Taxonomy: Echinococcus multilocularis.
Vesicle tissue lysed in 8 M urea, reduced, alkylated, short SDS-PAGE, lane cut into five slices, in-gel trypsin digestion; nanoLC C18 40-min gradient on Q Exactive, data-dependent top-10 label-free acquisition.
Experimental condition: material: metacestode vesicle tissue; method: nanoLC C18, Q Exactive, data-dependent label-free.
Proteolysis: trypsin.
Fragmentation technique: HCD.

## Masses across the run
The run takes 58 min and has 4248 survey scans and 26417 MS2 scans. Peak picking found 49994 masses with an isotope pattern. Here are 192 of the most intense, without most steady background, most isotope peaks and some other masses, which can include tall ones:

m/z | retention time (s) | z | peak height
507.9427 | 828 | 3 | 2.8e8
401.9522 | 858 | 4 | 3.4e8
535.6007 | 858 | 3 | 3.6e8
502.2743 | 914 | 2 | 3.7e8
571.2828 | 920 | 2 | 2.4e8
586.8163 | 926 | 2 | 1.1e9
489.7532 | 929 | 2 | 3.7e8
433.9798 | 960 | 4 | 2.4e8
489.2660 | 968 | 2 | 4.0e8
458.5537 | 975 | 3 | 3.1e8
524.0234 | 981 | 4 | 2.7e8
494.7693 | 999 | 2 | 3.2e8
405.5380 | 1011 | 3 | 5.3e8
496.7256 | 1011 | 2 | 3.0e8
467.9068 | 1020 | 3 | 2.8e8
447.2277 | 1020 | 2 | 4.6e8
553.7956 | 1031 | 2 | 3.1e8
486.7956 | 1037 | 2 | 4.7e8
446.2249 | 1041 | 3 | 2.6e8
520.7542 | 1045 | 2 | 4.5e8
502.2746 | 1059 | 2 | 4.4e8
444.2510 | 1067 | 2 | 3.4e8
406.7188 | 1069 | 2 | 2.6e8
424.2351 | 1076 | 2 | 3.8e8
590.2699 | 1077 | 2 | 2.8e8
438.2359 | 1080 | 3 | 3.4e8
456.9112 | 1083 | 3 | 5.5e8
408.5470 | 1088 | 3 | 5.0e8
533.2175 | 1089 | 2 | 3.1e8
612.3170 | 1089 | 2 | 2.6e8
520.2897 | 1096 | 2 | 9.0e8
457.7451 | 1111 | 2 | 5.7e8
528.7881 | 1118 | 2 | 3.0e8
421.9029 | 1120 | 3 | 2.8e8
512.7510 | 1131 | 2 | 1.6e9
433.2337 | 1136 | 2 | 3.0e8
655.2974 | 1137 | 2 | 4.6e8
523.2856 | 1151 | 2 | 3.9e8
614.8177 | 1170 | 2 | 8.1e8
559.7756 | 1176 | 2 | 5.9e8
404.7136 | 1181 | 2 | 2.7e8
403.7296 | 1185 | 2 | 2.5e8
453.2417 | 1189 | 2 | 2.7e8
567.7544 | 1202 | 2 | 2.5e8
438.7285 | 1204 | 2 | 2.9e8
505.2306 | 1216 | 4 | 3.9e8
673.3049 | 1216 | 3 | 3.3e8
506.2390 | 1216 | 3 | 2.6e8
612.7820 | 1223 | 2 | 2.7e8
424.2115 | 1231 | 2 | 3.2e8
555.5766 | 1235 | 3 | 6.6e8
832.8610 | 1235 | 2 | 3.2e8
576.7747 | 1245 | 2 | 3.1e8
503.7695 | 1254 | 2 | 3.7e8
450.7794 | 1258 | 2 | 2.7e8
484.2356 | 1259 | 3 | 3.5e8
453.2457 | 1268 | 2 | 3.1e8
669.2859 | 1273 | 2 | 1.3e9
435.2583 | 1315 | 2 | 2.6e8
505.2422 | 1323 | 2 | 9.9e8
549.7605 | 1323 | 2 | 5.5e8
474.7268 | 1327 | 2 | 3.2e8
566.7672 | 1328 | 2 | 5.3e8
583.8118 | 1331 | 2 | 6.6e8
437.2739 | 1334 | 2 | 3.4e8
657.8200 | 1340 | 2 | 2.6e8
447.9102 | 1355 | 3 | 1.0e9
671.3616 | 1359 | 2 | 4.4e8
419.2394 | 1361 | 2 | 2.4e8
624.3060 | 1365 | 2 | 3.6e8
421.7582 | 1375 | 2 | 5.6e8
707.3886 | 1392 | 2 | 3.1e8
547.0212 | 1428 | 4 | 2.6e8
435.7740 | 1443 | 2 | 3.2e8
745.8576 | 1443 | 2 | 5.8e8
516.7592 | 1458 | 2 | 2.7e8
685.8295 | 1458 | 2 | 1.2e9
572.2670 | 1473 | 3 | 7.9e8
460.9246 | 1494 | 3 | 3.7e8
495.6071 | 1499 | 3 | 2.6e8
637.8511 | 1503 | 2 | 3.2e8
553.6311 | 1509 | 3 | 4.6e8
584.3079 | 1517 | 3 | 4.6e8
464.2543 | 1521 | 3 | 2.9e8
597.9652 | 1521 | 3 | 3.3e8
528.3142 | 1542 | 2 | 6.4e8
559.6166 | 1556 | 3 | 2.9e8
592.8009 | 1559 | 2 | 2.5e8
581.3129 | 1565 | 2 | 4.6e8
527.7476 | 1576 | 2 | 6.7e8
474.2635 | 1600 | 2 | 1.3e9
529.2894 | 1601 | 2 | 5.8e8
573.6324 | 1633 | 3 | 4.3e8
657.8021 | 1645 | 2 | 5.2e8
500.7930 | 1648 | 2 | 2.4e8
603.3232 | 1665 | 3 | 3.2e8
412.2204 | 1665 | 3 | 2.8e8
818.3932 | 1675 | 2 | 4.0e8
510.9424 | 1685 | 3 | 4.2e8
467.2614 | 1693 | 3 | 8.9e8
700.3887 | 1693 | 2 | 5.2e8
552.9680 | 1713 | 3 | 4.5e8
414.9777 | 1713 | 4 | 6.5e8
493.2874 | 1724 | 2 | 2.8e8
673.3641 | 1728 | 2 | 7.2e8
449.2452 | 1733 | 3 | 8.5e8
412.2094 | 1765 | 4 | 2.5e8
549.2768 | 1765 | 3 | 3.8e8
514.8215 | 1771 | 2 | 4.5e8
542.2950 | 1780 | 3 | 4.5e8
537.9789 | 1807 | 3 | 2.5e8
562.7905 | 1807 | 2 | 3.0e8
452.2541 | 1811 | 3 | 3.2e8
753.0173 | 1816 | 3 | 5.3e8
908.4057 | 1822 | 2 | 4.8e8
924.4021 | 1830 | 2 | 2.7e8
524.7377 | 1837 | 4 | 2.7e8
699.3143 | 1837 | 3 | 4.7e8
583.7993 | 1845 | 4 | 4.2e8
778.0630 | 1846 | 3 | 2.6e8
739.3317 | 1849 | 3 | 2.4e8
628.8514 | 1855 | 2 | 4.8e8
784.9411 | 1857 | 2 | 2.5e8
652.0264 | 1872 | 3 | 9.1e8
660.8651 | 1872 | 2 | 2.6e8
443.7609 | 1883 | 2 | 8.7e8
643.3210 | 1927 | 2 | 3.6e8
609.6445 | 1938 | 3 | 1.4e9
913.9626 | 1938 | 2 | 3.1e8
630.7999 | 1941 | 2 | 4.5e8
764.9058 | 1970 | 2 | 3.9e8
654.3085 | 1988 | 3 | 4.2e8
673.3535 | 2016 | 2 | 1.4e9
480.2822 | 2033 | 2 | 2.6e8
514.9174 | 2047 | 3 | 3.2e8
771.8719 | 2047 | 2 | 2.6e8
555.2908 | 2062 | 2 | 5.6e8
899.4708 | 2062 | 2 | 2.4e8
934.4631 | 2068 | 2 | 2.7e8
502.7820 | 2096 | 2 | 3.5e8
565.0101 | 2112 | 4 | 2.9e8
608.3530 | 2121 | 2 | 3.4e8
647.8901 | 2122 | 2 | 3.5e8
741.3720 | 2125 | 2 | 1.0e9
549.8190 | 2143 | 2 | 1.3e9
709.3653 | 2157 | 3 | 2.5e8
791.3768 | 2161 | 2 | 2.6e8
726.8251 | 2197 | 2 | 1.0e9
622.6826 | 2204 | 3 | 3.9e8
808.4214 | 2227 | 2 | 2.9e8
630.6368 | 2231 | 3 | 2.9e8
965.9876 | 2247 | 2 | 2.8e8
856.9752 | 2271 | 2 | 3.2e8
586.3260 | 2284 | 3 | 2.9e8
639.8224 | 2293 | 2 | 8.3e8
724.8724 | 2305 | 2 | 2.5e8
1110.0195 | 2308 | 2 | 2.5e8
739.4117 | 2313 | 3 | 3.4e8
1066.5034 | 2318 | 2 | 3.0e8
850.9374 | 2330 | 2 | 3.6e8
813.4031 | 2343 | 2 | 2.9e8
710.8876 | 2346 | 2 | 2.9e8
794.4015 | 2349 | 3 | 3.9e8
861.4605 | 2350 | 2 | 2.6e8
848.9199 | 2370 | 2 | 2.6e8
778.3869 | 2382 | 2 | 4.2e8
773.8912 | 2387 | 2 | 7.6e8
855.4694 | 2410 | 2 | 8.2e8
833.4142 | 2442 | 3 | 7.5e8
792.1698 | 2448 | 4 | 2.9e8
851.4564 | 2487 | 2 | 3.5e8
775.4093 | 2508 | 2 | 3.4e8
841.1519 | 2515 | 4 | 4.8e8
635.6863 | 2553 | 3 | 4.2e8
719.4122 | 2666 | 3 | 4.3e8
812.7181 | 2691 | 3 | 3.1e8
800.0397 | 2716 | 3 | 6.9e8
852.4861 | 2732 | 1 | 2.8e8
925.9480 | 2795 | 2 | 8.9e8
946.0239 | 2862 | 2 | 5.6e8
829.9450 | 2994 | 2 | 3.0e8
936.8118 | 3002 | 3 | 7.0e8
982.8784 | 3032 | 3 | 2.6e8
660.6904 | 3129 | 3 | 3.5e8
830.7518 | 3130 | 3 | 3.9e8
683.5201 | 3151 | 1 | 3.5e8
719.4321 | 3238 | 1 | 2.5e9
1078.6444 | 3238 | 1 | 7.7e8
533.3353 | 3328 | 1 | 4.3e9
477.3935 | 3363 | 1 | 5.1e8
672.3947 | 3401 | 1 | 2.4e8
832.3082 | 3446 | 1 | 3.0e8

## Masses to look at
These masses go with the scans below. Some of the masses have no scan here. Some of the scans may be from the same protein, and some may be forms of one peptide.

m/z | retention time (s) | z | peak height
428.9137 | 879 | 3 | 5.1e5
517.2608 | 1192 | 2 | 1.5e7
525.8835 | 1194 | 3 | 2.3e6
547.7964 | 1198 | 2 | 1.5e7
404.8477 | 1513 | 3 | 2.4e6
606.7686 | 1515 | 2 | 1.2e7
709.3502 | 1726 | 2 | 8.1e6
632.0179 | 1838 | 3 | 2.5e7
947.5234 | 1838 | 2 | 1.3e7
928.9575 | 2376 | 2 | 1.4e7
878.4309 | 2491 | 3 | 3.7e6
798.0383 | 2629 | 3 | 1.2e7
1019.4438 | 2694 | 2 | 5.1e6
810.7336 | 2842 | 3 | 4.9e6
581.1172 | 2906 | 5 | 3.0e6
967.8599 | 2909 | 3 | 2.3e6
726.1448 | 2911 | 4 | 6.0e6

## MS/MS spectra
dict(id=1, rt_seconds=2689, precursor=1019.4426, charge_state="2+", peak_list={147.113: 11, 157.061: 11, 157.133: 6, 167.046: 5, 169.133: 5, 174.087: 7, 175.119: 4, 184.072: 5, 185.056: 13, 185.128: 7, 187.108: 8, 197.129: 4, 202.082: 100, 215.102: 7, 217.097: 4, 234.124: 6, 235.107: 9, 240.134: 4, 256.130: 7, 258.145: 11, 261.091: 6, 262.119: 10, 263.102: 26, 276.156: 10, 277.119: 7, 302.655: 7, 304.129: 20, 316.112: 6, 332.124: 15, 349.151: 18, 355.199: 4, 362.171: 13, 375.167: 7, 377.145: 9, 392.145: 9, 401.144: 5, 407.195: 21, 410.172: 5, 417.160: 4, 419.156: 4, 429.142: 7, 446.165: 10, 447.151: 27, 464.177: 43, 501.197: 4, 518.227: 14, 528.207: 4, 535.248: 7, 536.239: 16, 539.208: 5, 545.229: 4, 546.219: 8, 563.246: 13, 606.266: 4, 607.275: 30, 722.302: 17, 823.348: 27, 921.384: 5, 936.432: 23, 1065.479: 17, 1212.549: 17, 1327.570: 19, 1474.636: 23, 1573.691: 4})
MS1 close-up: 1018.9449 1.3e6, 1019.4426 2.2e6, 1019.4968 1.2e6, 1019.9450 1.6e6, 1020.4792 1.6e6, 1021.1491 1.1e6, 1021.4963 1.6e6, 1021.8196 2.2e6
Assigned peaks: y1 +K (147.11), y2 +E (276.16), y3 +M (407.20), y4 +E (536.24), y5 +A (607.28), y6 +D (722.30), y7 +T (823.35), y8 +L (936.43), y9 +E (1065.48), y10 +F (1212.55), y11 +D (1327.57), y12 +F (1474.64), b2 +SN (202.08), b3 +F (349.15), b4 +D (464.18), b5 +V (563.25), y2-H2O (258.15), y4-H2O (518.23), b2-H2O (184.07), b2-NH3 (185.06), b3-NH3 (332.12), b4-H2O (446.17), b4-NH3 (447.15), b5-NH3 (546.22), a2 (174.09), a5 (535.25), internal-DV-CO (187.11), internal-DV (215.10), internal-NF-CO (234.12), internal-FD-CO (235.11), internal-EM (261.09), internal-NF (262.12), internal-FD (263.10), internal-FE (277.12), internal-DAE (316.11), internal-FDV (362.17), internal-NFD (377.15), internal-DFE (392.15), internal-FDF (410.17), internal-TDAE (417.16)
Top candidate: SNFDVFDFELTDAEMEK isolated at M+1 [0.99]
From: Aldo keto reductase family 1 member B4 (EmuJ_000156400, A0A087VZW9)

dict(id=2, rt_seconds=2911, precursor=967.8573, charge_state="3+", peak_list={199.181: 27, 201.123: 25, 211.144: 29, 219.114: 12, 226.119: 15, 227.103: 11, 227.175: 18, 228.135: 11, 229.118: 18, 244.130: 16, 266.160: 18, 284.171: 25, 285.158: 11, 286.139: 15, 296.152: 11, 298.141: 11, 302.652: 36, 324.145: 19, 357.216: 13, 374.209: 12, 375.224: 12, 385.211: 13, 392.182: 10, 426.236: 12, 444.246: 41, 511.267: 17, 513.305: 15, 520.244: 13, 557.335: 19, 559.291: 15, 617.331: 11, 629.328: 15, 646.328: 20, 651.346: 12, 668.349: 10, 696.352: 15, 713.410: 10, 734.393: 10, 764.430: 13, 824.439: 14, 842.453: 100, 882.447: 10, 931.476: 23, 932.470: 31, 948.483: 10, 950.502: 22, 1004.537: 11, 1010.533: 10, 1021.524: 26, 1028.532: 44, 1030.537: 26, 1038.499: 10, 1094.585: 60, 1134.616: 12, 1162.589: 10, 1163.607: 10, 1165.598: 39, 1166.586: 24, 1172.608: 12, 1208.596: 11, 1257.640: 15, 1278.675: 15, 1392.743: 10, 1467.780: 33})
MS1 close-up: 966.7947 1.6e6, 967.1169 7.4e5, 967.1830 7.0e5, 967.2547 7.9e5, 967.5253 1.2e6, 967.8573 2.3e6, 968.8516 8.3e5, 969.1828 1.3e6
Assigned peaks: y2 +HK (284.17), y4 +FQ (559.29), y5 +S (646.33), y7 +PV (842.45), y8 +W (1028.53), y9 +H (1165.60), y10 +I (1278.68), b2 +SI (201.12), b4 +KD (444.25), b5 +L (557.34), b7 +GV (713.41), b7(2+) (357.22), b9 +QY (1004.54), y2-H2O (266.16), y8-H2O (1010.53), y16-NH3(2+) (1021.52), y18-H2O(2+) (1134.62), y19-NH3(2+) (1163.61), b4-H2O (426.24), b8-NH3 (824.44), internal-GVQ (285.16), internal-DLG (286.14), internal-DLGV (385.21), internal-YLD (392.18), internal-QYLD (520.24)
Top candidate: SIKDLGVQYLDLYLIHWPVSFQHK isolated at M+2 [0.98]
From: Aldo keto reductase family 1 member B4 (EmuJ_000156400, A0A087VZW9)

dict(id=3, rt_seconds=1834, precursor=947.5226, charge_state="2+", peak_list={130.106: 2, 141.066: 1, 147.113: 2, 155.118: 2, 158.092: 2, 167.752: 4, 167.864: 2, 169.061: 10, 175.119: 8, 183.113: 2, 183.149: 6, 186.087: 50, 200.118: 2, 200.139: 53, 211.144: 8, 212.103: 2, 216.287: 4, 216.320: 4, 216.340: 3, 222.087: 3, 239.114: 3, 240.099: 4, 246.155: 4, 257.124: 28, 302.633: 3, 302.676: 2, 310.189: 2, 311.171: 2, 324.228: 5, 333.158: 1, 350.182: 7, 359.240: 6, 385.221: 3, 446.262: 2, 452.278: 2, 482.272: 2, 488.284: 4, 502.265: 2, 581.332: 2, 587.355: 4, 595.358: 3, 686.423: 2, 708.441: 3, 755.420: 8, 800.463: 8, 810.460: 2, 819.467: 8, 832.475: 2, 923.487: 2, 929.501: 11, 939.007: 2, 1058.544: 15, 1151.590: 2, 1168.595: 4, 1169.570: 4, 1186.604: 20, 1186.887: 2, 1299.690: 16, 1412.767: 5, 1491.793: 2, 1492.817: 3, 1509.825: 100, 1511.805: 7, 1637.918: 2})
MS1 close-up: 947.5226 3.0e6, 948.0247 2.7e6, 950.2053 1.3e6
Assigned peaks: y1 +R (175.12), y2 +A (246.16), y3 +I (359.24), y4 +E (488.28), y5 +V (587.36), y6 +V (686.42), y7 +N (800.46), y8 +E (929.50), y9 +E (1058.54), y10 +Q (1186.60), y11 +L (1299.69), y12 +L (1412.77), y13 +P (1509.83), y13(2+) (755.42), y14 +K (1637.92), y14(2+) (819.47), b2 +GQ (186.09), b3 +A (257.12), b4 +K (385.22), b5 +P (482.27), b6 +L (595.36), b7 +L (708.44), y10-H2O (1168.60), y10-NH3 (1169.57), y13-NH3 (1492.82), y14-H2O(2+) (810.46), b2-NH3 (169.06), b3-H2O (239.11), b3-NH3 (240.10), a2 (158.09), parent-NH3(2+) (939.01), internal-PL-CO (183.15), internal-AK (200.14), internal-PL (211.14), internal-PLL (324.23), internal-PLLQE (581.33)
Top candidate: GQAKPLLQEENVVEIAR [0.99]
From: Aldo keto reductase family 1 member B4 (EmuJ_000156400, A0A087VZW9)

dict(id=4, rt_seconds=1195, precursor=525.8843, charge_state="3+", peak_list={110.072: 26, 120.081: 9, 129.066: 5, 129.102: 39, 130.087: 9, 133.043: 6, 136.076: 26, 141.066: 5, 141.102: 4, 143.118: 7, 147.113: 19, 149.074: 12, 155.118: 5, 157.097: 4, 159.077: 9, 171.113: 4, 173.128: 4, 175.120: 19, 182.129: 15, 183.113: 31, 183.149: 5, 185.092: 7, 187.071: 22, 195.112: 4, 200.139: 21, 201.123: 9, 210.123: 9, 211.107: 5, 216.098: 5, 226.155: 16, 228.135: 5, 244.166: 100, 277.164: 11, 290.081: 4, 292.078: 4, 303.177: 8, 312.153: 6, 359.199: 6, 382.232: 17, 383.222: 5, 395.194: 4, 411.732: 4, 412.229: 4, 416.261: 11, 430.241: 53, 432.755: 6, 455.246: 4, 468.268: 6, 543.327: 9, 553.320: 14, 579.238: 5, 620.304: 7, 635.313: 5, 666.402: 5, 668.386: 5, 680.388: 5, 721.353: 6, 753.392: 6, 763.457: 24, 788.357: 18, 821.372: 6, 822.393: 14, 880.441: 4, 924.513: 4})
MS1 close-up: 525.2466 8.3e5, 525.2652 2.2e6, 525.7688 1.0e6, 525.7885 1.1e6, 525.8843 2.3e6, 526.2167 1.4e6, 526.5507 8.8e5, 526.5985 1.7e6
Assigned peaks: y1 +R (175.12), y4 +PTG (430.24), y5 +I (543.33), y6 +H (680.39), b2 +MC(+57.02) (292.08), y4-H2O (412.23), immonium H (110.07), immonium C(cam) (133.04)
Top candidate: MC(+57.02)EC(+57.02)DAEHIPTGR [0.90]
From: Aldose 1-epimerase (EmuJ_000854000, A0A068YFD3)
Probable co-eluting peptide: GETPLHLGAR (2+, m/z 525.79): b2 (187.07), y3 (303.18), y4 (416.26), y5 (553.32), b6 (635.31), y6 (666.40), y7 (763.46)

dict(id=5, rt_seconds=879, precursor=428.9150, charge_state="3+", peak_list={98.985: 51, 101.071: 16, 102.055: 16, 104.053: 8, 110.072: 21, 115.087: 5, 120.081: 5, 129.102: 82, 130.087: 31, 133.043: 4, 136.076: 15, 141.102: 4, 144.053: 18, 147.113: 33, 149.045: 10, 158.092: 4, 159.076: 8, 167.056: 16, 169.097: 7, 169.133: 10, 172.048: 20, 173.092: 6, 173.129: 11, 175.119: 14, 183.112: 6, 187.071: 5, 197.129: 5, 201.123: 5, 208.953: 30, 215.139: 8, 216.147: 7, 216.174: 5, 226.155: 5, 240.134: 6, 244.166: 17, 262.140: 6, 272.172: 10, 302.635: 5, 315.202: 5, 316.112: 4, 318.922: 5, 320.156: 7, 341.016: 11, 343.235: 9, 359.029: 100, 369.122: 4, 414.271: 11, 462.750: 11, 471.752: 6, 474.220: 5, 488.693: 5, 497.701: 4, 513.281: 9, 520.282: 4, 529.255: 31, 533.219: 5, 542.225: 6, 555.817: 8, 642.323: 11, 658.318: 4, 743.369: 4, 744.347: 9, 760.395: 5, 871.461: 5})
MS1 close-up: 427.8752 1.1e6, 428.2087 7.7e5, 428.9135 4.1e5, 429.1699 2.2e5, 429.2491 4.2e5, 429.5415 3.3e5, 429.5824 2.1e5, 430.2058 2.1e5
Assigned peaks: y1 +K (147.11), y3 +PV (343.24), y4 +A (414.27), b4 (513.28), b5 +E (642.32), b6 +T (743.37), b7 +K (871.46), b8(2+) +A (471.75), b9(2+) +P (520.28), y1-H2O (129.10), y1-NH3 (130.09), b8-H2O(2+) (462.75), immonium E (102.06)
Top candidate: NRLEETKAPVK [0.99]
From: PUR alpha beta gamma DNA RNA binding (EmuJ_000441200, A0A068Y4R0)

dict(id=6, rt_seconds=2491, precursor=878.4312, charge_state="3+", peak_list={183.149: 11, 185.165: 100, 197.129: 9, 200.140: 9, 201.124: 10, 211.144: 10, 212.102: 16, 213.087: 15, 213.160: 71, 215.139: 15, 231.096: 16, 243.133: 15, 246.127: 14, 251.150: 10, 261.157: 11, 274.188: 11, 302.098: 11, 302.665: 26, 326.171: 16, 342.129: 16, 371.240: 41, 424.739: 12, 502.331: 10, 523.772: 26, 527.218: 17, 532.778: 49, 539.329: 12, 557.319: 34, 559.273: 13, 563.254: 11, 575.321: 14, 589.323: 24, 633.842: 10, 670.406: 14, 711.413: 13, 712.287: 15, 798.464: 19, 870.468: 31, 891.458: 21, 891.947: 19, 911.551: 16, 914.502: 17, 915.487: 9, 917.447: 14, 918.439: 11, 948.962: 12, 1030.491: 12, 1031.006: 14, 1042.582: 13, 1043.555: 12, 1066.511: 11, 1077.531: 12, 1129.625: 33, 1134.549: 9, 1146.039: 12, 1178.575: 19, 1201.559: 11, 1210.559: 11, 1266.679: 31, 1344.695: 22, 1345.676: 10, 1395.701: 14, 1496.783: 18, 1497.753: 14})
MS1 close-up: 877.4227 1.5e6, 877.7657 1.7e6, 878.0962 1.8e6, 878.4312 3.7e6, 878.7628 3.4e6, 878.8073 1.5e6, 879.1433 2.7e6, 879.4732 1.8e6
Assigned peaks: y2 +NK (261.16), y4 +KL (502.33), y7 +EME (891.46), y9 +DA (1077.53), y10 +T (1178.58), b9 (1066.51)
Top candidate: IKSNFDVFDFELTDAEMEKLNK [0.90]
From: Aldo keto reductase family 1 member B4 (EmuJ_000156400, A0A087VZW9)

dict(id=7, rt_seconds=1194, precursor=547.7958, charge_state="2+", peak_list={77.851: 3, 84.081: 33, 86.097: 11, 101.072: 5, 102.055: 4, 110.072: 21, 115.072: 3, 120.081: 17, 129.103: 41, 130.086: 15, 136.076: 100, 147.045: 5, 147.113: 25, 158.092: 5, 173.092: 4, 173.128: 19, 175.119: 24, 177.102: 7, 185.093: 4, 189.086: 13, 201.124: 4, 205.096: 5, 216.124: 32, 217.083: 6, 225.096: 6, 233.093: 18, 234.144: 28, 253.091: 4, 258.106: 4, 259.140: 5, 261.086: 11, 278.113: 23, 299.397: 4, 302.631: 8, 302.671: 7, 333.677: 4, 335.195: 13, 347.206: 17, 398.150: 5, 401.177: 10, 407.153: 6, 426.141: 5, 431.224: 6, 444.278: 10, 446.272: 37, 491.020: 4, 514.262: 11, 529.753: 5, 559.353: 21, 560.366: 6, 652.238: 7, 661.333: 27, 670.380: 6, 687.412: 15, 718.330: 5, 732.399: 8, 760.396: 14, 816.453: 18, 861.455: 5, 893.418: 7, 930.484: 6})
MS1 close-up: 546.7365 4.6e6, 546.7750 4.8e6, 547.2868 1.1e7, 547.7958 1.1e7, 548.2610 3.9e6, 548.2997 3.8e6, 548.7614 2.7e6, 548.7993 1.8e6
Assigned peaks: y1 +K (147.11), y2 +S (234.14), y3 +T (335.20), b3 +RED (401.18), b4 +I (514.26), b5 +F (661.33), b6 +V (760.40), b7 +T (861.46), b7(2+) (431.22), y1-H2O (129.10), y1-NH3 (130.09), b8-H2O (930.48), a6 (732.40), immonium K-NH3 (84.08), immonium L/I (86.10), immonium E (102.06), immonium F (120.08)
Top candidate: REDIFVTSK [0.50] / REDLFVTSK [0.50]
From: Aldo keto reductase family 1 member B4 (EmuJ_000156400, A0A087VZW9)

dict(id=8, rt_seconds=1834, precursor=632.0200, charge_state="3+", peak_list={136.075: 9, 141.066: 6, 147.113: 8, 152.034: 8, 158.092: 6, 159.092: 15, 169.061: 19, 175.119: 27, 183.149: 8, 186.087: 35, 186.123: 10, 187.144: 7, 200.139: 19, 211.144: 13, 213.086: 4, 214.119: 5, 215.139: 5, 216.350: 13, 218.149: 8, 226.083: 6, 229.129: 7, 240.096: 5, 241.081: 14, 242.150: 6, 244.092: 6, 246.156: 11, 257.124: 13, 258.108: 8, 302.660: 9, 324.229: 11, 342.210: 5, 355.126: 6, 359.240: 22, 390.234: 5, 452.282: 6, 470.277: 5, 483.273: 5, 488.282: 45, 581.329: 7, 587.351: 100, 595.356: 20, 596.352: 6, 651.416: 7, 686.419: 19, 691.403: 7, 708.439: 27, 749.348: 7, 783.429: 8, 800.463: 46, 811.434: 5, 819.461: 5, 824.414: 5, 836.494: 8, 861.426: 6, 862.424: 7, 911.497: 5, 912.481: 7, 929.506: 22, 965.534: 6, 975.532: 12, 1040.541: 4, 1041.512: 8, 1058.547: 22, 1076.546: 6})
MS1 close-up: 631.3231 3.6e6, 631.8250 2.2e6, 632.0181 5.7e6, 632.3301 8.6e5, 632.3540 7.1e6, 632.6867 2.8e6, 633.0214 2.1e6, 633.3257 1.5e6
Same neutral mass as scan 3, in a different charge state and at about the same time. Recurring here: scan 3's y3, y4, y5, y6, y7, y8, y9 and y14(2+).
Assigned peaks: y1 +R (175.12), y2 +A (246.16), y3 +I (359.24), y4 +E (488.28), y5 +V (587.35), y6 +V (686.42), y7 +N (800.46), y8 +E (929.51), y9 +E (1058.55), y14(2+) (819.46), b2 +GQ (186.09), b3 +A (257.12), b6 +KPL (595.36), b7 +L (708.44), b8 +Q (836.49), b9 +E (965.53), b9(2+) (483.27), y3-NH3 (342.21), y7-NH3 (783.43), y8-H2O (911.50), y8-NH3 (912.48), y9-H2O (1040.54), y9-NH3 (1041.51), b2-NH3 (169.06), b3-NH3 (240.10), a2 (158.09), a3 (229.13), internal-PL-CO (183.15), internal-NV-CO (186.12), internal-AK (200.14), internal-PL (211.14), internal-NV (214.12), internal-EN-H2O (226.08), internal-LQ (242.15), internal-EN (244.09), internal-QE (258.11), internal-PLL (324.23), internal-PLLQE (581.33)
Top candidate: GQAKPLLQEENVVEIAR [0.99]
From: Aldo keto reductase family 1 member B4 (EmuJ_000156400, A0A087VZW9)

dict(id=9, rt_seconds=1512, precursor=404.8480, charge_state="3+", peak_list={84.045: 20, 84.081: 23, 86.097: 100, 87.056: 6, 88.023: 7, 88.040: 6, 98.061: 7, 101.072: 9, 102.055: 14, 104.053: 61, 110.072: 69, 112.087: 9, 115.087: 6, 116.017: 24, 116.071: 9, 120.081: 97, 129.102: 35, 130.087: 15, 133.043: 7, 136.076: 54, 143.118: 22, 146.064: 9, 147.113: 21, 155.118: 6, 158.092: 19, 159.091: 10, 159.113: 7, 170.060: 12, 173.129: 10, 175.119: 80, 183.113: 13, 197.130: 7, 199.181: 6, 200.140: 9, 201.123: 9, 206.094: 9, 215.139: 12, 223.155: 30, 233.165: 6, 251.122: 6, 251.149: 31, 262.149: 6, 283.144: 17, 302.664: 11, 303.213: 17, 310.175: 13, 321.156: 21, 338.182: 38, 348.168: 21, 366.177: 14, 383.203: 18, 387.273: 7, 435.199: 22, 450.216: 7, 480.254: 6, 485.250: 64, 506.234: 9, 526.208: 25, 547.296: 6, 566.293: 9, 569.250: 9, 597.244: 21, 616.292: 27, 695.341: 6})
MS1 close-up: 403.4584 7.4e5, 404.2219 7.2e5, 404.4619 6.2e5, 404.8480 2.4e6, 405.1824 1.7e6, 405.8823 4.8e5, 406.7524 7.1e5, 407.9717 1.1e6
Assigned peaks: y1 +R (175.12), y2 +Y (338.18), y3 +F (485.25), y4 +M (616.29), b2 +HI (251.15), b3 +D (366.18), b4 +C(+57.02) (526.21), b5 +A (597.24), y1-NH3 (158.09), y2-NH3 (321.16), b3-H2O (348.17), a2 (223.16), a5 (569.25), immonium L/I (86.10), immonium D (88.04), immonium M (104.05), immonium H (110.07), immonium R-NH3 (112.09), immonium F (120.08), immonium C(cam) (133.04), immonium Y (136.08)
Top candidate: HIDC(+57.02)AMFYR [0.99]
From: Aldo keto reductase family 1 member B4 (EmuJ_000156400, A0A087VZW9)

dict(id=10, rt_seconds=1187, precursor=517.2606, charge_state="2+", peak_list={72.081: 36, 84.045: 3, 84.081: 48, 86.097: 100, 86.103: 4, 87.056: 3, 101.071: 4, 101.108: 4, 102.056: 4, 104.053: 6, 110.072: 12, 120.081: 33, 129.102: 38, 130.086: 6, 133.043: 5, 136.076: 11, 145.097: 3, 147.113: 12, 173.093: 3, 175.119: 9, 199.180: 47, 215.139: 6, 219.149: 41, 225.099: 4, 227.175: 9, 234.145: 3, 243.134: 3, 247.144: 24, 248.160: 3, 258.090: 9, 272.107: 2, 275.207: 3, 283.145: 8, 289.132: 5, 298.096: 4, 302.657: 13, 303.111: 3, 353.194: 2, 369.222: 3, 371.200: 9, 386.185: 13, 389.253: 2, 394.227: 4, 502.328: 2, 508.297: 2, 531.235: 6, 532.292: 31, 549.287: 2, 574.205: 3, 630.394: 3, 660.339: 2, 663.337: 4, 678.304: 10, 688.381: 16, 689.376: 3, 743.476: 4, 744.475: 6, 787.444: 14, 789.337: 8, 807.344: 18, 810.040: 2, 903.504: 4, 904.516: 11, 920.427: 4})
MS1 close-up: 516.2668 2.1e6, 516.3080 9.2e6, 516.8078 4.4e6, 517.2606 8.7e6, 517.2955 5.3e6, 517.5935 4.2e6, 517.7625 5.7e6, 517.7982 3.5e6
Assigned peaks: y1 +K (147.11), y2 +S (234.15), y3 +H (371.20), y4 +C(+57.02) (531.24), y5 +F (678.30), y6 +E (807.34), y7 +I (920.43), b2 +LI (227.18), y1-H2O (129.10), y1-NH3 (130.09), y3-H2O (353.19), y6-H2O (789.34), a2 (199.18), internal-EFC(+57.02)H (574.21), immonium E-H2O (84.05), immonium K-NH3 (84.08), immonium L/I (86.10), immonium K (101.11), immonium E (102.06), immonium H (110.07), immonium F (120.08), immonium C(cam) (133.04)
Top candidate: LIEFC(+57.02)HSK [0.99]
From: Aldo keto reductase family 1 member B4 (EmuJ_000156400, A0A087VZW9)

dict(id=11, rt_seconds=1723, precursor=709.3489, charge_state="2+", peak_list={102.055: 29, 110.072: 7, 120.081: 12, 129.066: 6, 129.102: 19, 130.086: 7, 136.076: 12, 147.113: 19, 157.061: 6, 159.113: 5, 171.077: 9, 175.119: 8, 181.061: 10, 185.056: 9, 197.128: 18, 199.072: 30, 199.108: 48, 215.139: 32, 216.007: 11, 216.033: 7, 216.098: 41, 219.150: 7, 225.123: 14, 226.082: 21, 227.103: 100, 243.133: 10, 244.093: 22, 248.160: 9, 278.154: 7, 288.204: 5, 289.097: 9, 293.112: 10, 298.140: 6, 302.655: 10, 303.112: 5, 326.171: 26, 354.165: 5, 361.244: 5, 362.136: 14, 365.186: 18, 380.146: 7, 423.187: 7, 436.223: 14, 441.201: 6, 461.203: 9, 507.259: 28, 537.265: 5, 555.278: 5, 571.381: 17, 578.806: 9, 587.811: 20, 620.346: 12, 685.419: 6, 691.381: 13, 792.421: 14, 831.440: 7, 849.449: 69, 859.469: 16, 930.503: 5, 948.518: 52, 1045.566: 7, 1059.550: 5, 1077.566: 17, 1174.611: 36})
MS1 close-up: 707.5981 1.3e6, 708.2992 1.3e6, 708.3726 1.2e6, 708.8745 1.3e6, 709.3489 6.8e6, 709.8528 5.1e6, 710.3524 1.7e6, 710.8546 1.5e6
Assigned peaks: y1 +K (147.11), y2 +M (278.15), y3 +S (365.19), y4 +A (436.22), y5 +A (507.26), y6 +I (620.35), y7 +A (691.38), y8 +T (792.42), y9 +G (849.45), y10 +V (948.52), y11 +E (1077.57), y12 +P (1174.61), y12(2+) (587.81), b2 +NE (244.09), y1-H2O (129.10), y1-NH3 (130.09), y9-H2O (831.44), y10-H2O (930.50), y11-H2O (1059.55), y12-H2O(2+) (578.81), b2-H2O (226.08), a2 (216.10), internal-EP-CO (199.11), internal-EP (227.10), internal-PEV (326.17), internal-PEVGTA (555.28), immonium E (102.06)
Top candidate: NEPEVGTAIAASMK [0.90]
From: Aldo keto reductase family 1 member B4 (EmuJ_000156400, A0A087VZW9)

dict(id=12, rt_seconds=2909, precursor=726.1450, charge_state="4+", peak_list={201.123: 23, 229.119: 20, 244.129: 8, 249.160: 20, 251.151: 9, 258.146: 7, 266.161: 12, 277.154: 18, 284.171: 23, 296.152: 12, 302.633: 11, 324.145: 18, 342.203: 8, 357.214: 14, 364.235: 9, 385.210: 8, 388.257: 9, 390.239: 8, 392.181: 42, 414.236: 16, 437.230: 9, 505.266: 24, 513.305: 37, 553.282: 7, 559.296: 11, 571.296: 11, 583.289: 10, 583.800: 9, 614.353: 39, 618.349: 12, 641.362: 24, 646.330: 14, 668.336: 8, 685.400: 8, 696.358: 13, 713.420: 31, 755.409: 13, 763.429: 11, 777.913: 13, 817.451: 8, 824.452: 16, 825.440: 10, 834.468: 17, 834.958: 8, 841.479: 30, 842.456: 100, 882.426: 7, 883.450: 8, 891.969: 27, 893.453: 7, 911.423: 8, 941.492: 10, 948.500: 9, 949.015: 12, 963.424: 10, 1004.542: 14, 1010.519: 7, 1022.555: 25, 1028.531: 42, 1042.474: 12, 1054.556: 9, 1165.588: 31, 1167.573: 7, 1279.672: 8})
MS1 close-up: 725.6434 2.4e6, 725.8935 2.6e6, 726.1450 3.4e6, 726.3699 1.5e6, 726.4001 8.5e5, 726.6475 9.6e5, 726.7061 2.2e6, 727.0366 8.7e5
Assigned peaks: y2 +HK (284.17), y4 +FQ (559.30), y5 +S (646.33), y7 +PV (842.46), y8 +W (1028.53), y9 +H (1165.59), y12(2+) +YLI (777.91), y14(2+) +DL (891.97), b2 +SI (201.12), b6 (614.35), b7 +V (713.42), b7(2+) (357.21), b8 +Q (841.48), b9 +Y (1004.54), y2-H2O (266.16), y8-H2O (1010.52), y14-NH3(2+) (883.45), b8-NH3 (824.45), internal-DL (229.12), internal-KD (244.13), internal-YL-CO (249.16), internal-IH (251.15), internal-YL (277.15), internal-HW-CO (296.15), internal-HW (324.15), internal-LDL (342.20), internal-LIH (364.24), internal-DLGV (385.21), internal-LYL (390.24), internal-YLD (392.18), internal-KDLG (414.24), internal-IHW (437.23), internal-YLDL (505.27)
Top candidate: SIKDLGVQYLDLYLIHWPVSFQHK isolated at M+2 [0.99]
From: Aldo keto reductase family 1 member B4 (EmuJ_000156400, A0A087VZW9)

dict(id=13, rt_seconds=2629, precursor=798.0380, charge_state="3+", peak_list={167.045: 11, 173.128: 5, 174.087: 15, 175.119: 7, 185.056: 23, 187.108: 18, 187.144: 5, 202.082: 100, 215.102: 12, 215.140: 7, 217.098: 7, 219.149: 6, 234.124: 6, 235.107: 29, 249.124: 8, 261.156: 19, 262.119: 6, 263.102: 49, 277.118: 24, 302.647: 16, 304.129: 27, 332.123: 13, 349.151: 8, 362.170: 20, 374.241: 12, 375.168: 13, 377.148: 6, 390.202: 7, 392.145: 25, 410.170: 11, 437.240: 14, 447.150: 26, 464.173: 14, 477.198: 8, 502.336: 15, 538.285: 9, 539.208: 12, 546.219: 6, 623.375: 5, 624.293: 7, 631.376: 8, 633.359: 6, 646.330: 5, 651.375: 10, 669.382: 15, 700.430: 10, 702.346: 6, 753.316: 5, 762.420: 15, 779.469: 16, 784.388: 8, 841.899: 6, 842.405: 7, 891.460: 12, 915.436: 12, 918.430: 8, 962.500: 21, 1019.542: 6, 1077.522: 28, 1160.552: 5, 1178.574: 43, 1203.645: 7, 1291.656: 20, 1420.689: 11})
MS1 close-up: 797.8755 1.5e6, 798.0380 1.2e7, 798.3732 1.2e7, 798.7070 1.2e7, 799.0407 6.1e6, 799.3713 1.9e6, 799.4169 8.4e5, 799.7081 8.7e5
Relative to scan 6, the neutral mass is about 241.18 Da lighter. Recurring here: scan 6's y2, y4, y7, y9 and y10.
Assigned peaks: y2 +NK (261.16), y3 +L (374.24), y4 +K (502.34), y5 +E (631.38), y6 +M (762.42), y7 +E (891.46), y8 +A (962.50), y9 +D (1077.52), y10 +T (1178.57), y11 +L (1291.66), y11(2+) (646.33), y12 +E (1420.69), y13(2+) +F (784.39), y14(2+) +D (841.90), y15(2+) +F (915.44), b2 +SN (202.08), b3 +F (349.15), b4 +D (464.17), y10-H2O (1160.55), y12-NH3(2+) (702.35), b2-NH3 (185.06), b3-NH3 (332.12), b4-NH3 (447.15), b5-NH3 (546.22), a2 (174.09), internal-DV-CO (187.11), internal-LT-CO (187.14), internal-DV (215.10), internal-LT (215.14), internal-NF-CO (234.12), internal-FD-CO (235.11), internal-FE-CO (249.12), internal-NF (262.12), internal-FD (263.10), internal-FE (277.12), internal-FDV (362.17), internal-NFD (377.15), internal-FEL (390.20), internal-DFE (392.15), internal-FDF (410.17), internal-DVFD (477.20), y14(2+) isotope (842.41)
Top candidate: SNFDVFDFELTDAEMEKLNK [0.99]
From: Aldo keto reductase family 1 member B4 (EmuJ_000156400, A0A087VZW9)

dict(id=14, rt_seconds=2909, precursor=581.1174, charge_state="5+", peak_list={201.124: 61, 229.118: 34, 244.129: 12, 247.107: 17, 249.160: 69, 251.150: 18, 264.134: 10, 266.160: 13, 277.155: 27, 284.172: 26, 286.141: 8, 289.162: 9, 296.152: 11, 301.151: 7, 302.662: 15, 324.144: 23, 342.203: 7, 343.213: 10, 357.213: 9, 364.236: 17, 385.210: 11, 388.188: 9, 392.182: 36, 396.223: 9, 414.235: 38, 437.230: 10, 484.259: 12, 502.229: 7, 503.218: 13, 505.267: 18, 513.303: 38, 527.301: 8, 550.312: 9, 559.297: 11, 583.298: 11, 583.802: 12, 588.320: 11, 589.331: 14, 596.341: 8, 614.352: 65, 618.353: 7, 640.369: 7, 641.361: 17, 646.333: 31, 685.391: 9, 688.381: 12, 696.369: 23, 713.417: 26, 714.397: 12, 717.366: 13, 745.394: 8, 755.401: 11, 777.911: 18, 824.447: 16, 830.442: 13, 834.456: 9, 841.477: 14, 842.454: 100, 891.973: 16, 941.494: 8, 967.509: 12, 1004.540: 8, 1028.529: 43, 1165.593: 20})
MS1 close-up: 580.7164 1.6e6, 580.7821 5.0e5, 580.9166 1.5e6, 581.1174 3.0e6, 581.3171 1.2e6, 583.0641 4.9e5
Assigned peaks: y2 +HK (284.17), y4 +FQ (559.30), y5 +S (646.33), y6 +V (745.39), y7 +P (842.45), y8 +W (1028.53), y9 +H (1165.59), y9(2+) (583.30), y12(2+) +YLI (777.91), y13(2+) +L (834.46), y14(2+) +D (891.97), b2 +SI (201.12), b6 (614.35), b7 +V (713.42), b7(2+) (357.21), b8 +Q (841.48), b9 +Y (1004.54), y2-H2O (266.16), b6-H2O (596.34), b8-NH3 (824.45), b10-H2O(2+) (550.31), internal-DL (229.12), internal-KD (244.13), internal-YL-CO (249.16), internal-IH (251.15), internal-YL (277.16), internal-DLG (286.14), internal-HW-CO (296.15), internal-HW (324.14), internal-LDL (342.20), internal-LIH (364.24), internal-DLGV (385.21), internal-YLD (392.18), internal-KDLG (414.24), internal-IHW (437.23), internal-YLDL (505.27), internal-YLIH (527.30), y9(2+) isotope (583.80)
Top candidate: SIKDLGVQYLDLYLIHWPVSFQHK isolated at M+2 [0.99]
From: Aldo keto reductase family 1 member B4 (EmuJ_000156400, A0A087VZW9)

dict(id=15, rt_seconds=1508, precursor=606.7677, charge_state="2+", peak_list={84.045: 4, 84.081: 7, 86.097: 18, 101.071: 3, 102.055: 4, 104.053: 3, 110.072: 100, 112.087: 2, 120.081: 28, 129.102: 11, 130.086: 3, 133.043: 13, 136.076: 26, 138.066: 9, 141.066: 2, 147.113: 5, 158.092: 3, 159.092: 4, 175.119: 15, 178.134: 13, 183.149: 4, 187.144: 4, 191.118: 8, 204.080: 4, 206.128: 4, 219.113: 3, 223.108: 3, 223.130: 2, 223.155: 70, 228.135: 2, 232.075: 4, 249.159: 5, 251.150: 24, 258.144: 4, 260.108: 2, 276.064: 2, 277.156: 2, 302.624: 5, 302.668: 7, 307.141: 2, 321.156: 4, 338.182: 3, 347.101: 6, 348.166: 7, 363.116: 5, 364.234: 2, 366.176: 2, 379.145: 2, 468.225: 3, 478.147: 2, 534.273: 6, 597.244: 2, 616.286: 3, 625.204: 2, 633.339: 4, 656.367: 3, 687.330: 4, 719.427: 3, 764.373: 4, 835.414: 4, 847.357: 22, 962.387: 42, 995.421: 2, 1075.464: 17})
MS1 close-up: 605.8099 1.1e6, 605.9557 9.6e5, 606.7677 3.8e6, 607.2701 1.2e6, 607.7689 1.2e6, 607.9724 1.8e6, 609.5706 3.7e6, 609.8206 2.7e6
Same neutral mass as scan 9, in a different charge state and at about the same time. Shared peaks include that scan's b2, b3, b5, y1, y2 and y4.
Assigned peaks: y1 +R (175.12), y2 +Y (338.18), y4 +MF (616.29), y5 +A (687.33), y6 +C(+57.02) (847.36), y7 +D (962.39), y8 +I (1075.46), b2 +HI (251.15), b3 +D (366.18), b5 +C(+57.02)A (597.24), y1-NH3 (158.09), y2-NH3 (321.16), y3-NH3 (468.23), b3-H2O (348.17), a2 (223.16), internal-C(+57.02)A-CO (204.08), internal-C(+57.02)A (232.08), internal-DC(+57.02) (276.06), internal-DC(+57.02)A (347.10), internal-C(+57.02)AM (363.12), immonium L/I (86.10), immonium M (104.05), immonium H (110.07), immonium R-NH3 (112.09), immonium F (120.08), immonium C(cam) (133.04), immonium Y (136.08)
Top candidate: HIDC(+57.02)AMFYR [0.99]
From: Aldo keto reductase family 1 member B4 (EmuJ_000156400, A0A087VZW9)

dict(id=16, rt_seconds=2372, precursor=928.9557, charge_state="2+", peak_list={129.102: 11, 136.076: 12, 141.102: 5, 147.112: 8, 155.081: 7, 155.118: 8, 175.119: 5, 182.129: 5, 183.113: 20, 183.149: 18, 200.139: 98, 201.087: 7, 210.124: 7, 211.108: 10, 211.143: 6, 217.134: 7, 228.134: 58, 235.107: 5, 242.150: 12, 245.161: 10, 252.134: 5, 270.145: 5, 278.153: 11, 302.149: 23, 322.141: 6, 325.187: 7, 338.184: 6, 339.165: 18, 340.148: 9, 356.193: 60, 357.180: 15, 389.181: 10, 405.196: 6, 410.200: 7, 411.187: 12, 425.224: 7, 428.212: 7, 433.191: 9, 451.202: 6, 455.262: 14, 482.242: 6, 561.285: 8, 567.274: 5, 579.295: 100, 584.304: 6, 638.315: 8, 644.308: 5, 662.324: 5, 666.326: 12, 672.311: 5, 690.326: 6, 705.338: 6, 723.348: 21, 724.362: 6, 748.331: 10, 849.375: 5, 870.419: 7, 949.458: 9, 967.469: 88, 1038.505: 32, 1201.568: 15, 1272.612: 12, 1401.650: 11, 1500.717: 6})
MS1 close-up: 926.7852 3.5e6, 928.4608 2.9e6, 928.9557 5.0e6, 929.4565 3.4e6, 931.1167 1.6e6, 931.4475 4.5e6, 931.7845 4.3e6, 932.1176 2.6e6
Assigned peaks: y1 +K (147.11), y2 +M (278.15), y3 +F (425.22), y4 +G (482.24), y5 +P (579.30), y6 +S (666.33), y7 +G (723.35), y8 +F (870.42), y9 +P (967.47), y10 +A (1038.51), y11 +Y (1201.57), y12 +A (1272.61), y13 +E (1401.65), y14 +V (1500.72), b2 +NI (228.13), b3 +Q (356.19), b4 +V (455.26), b5 +E (584.30), y1-H2O (129.10), y7-H2O (705.34), y9-H2O (949.46), b2-H2O (210.12), b2-NH3 (211.11), b3-H2O (338.18), b3-NH3 (339.17), b5-NH3 (567.27), b6-NH3 (638.32), a2 (200.14), internal-PG (155.08), internal-EA (201.09), internal-AY (235.11), internal-IQ (242.15), internal-PFG (302.15), internal-PFGS (389.18), internal-QVEA (428.21), internal-PGFM (433.19), immonium Y (136.08)
Top candidate: NIQVEAYAPFGSPGFMK isolated at M+1 [0.99]
From: Aldo keto reductase family 1 member B4 (EmuJ_000156400, A0A087VZW9)

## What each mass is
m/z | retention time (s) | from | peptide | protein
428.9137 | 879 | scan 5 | NRLEETKAPVK | PUR alpha beta gamma DNA RNA binding (A0A068Y4R0)
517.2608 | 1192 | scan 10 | LIEFC(+57.02)HSK | Aldo keto reductase family 1 member B4 (A0A087VZW9)
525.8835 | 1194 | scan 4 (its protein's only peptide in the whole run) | MC(+57.02)EC(+57.02)DAEHIPTGR | Aldose 1-epimerase (A0A068YFD3) (rests on one peptide)
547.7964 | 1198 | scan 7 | REDIFVTSK (I or L uncertain) | Aldo keto reductase family 1 member B4 (A0A087VZW9)
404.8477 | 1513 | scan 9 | HIDC(+57.02)AMFYR | Aldo keto reductase family 1 member B4 (A0A087VZW9)
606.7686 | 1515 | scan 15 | HIDC(+57.02)AMFYR | Aldo keto reductase family 1 member B4 (A0A087VZW9)
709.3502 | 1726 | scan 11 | NEPEVGTAIAASMK | Aldo keto reductase family 1 member B4 (A0A087VZW9)
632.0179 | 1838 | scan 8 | GQAKPLLQEENVVEIAR | Aldo keto reductase family 1 member B4 (A0A087VZW9)
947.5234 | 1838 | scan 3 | GQAKPLLQEENVVEIAR | Aldo keto reductase family 1 member B4 (A0A087VZW9)
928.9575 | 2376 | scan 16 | NIQVEAYAPFGSPGFMK isolated at M+1 | Aldo keto reductase family 1 member B4 (A0A087VZW9)
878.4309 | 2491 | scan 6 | IKSNFDVFDFELTDAEMEKLNK | Aldo keto reductase family 1 member B4 (A0A087VZW9)
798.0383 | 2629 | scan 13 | SNFDVFDFELTDAEMEKLNK | Aldo keto reductase family 1 member B4 (A0A087VZW9)
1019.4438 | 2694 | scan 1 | SNFDVFDFELTDAEMEK isolated at M+1 | Aldo keto reductase family 1 member B4 (A0A087VZW9)
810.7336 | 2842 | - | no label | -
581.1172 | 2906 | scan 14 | SIKDLGVQYLDLYLIHWPVSFQHK isolated at M+2 | Aldo keto reductase family 1 member B4 (A0A087VZW9)
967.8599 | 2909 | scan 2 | SIKDLGVQYLDLYLIHWPVSFQHK isolated at M+2 | Aldo keto reductase family 1 member B4 (A0A087VZW9)
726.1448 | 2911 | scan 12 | SIKDLGVQYLDLYLIHWPVSFQHK isolated at M+2 | Aldo keto reductase family 1 member B4 (A0A087VZW9)

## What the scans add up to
- Scans 1, 2, 3, 6, 7, 8, 9, 10, 11, 12, 13, 14, 15 and 16: 10 peptides of Aldo keto reductase family 1 member B4 (EmuJ_000156400, A0A087VZW9). These scans cover residues 72-94, 100-108, 126-149, 225-266 and 297-318 of its 376 residues.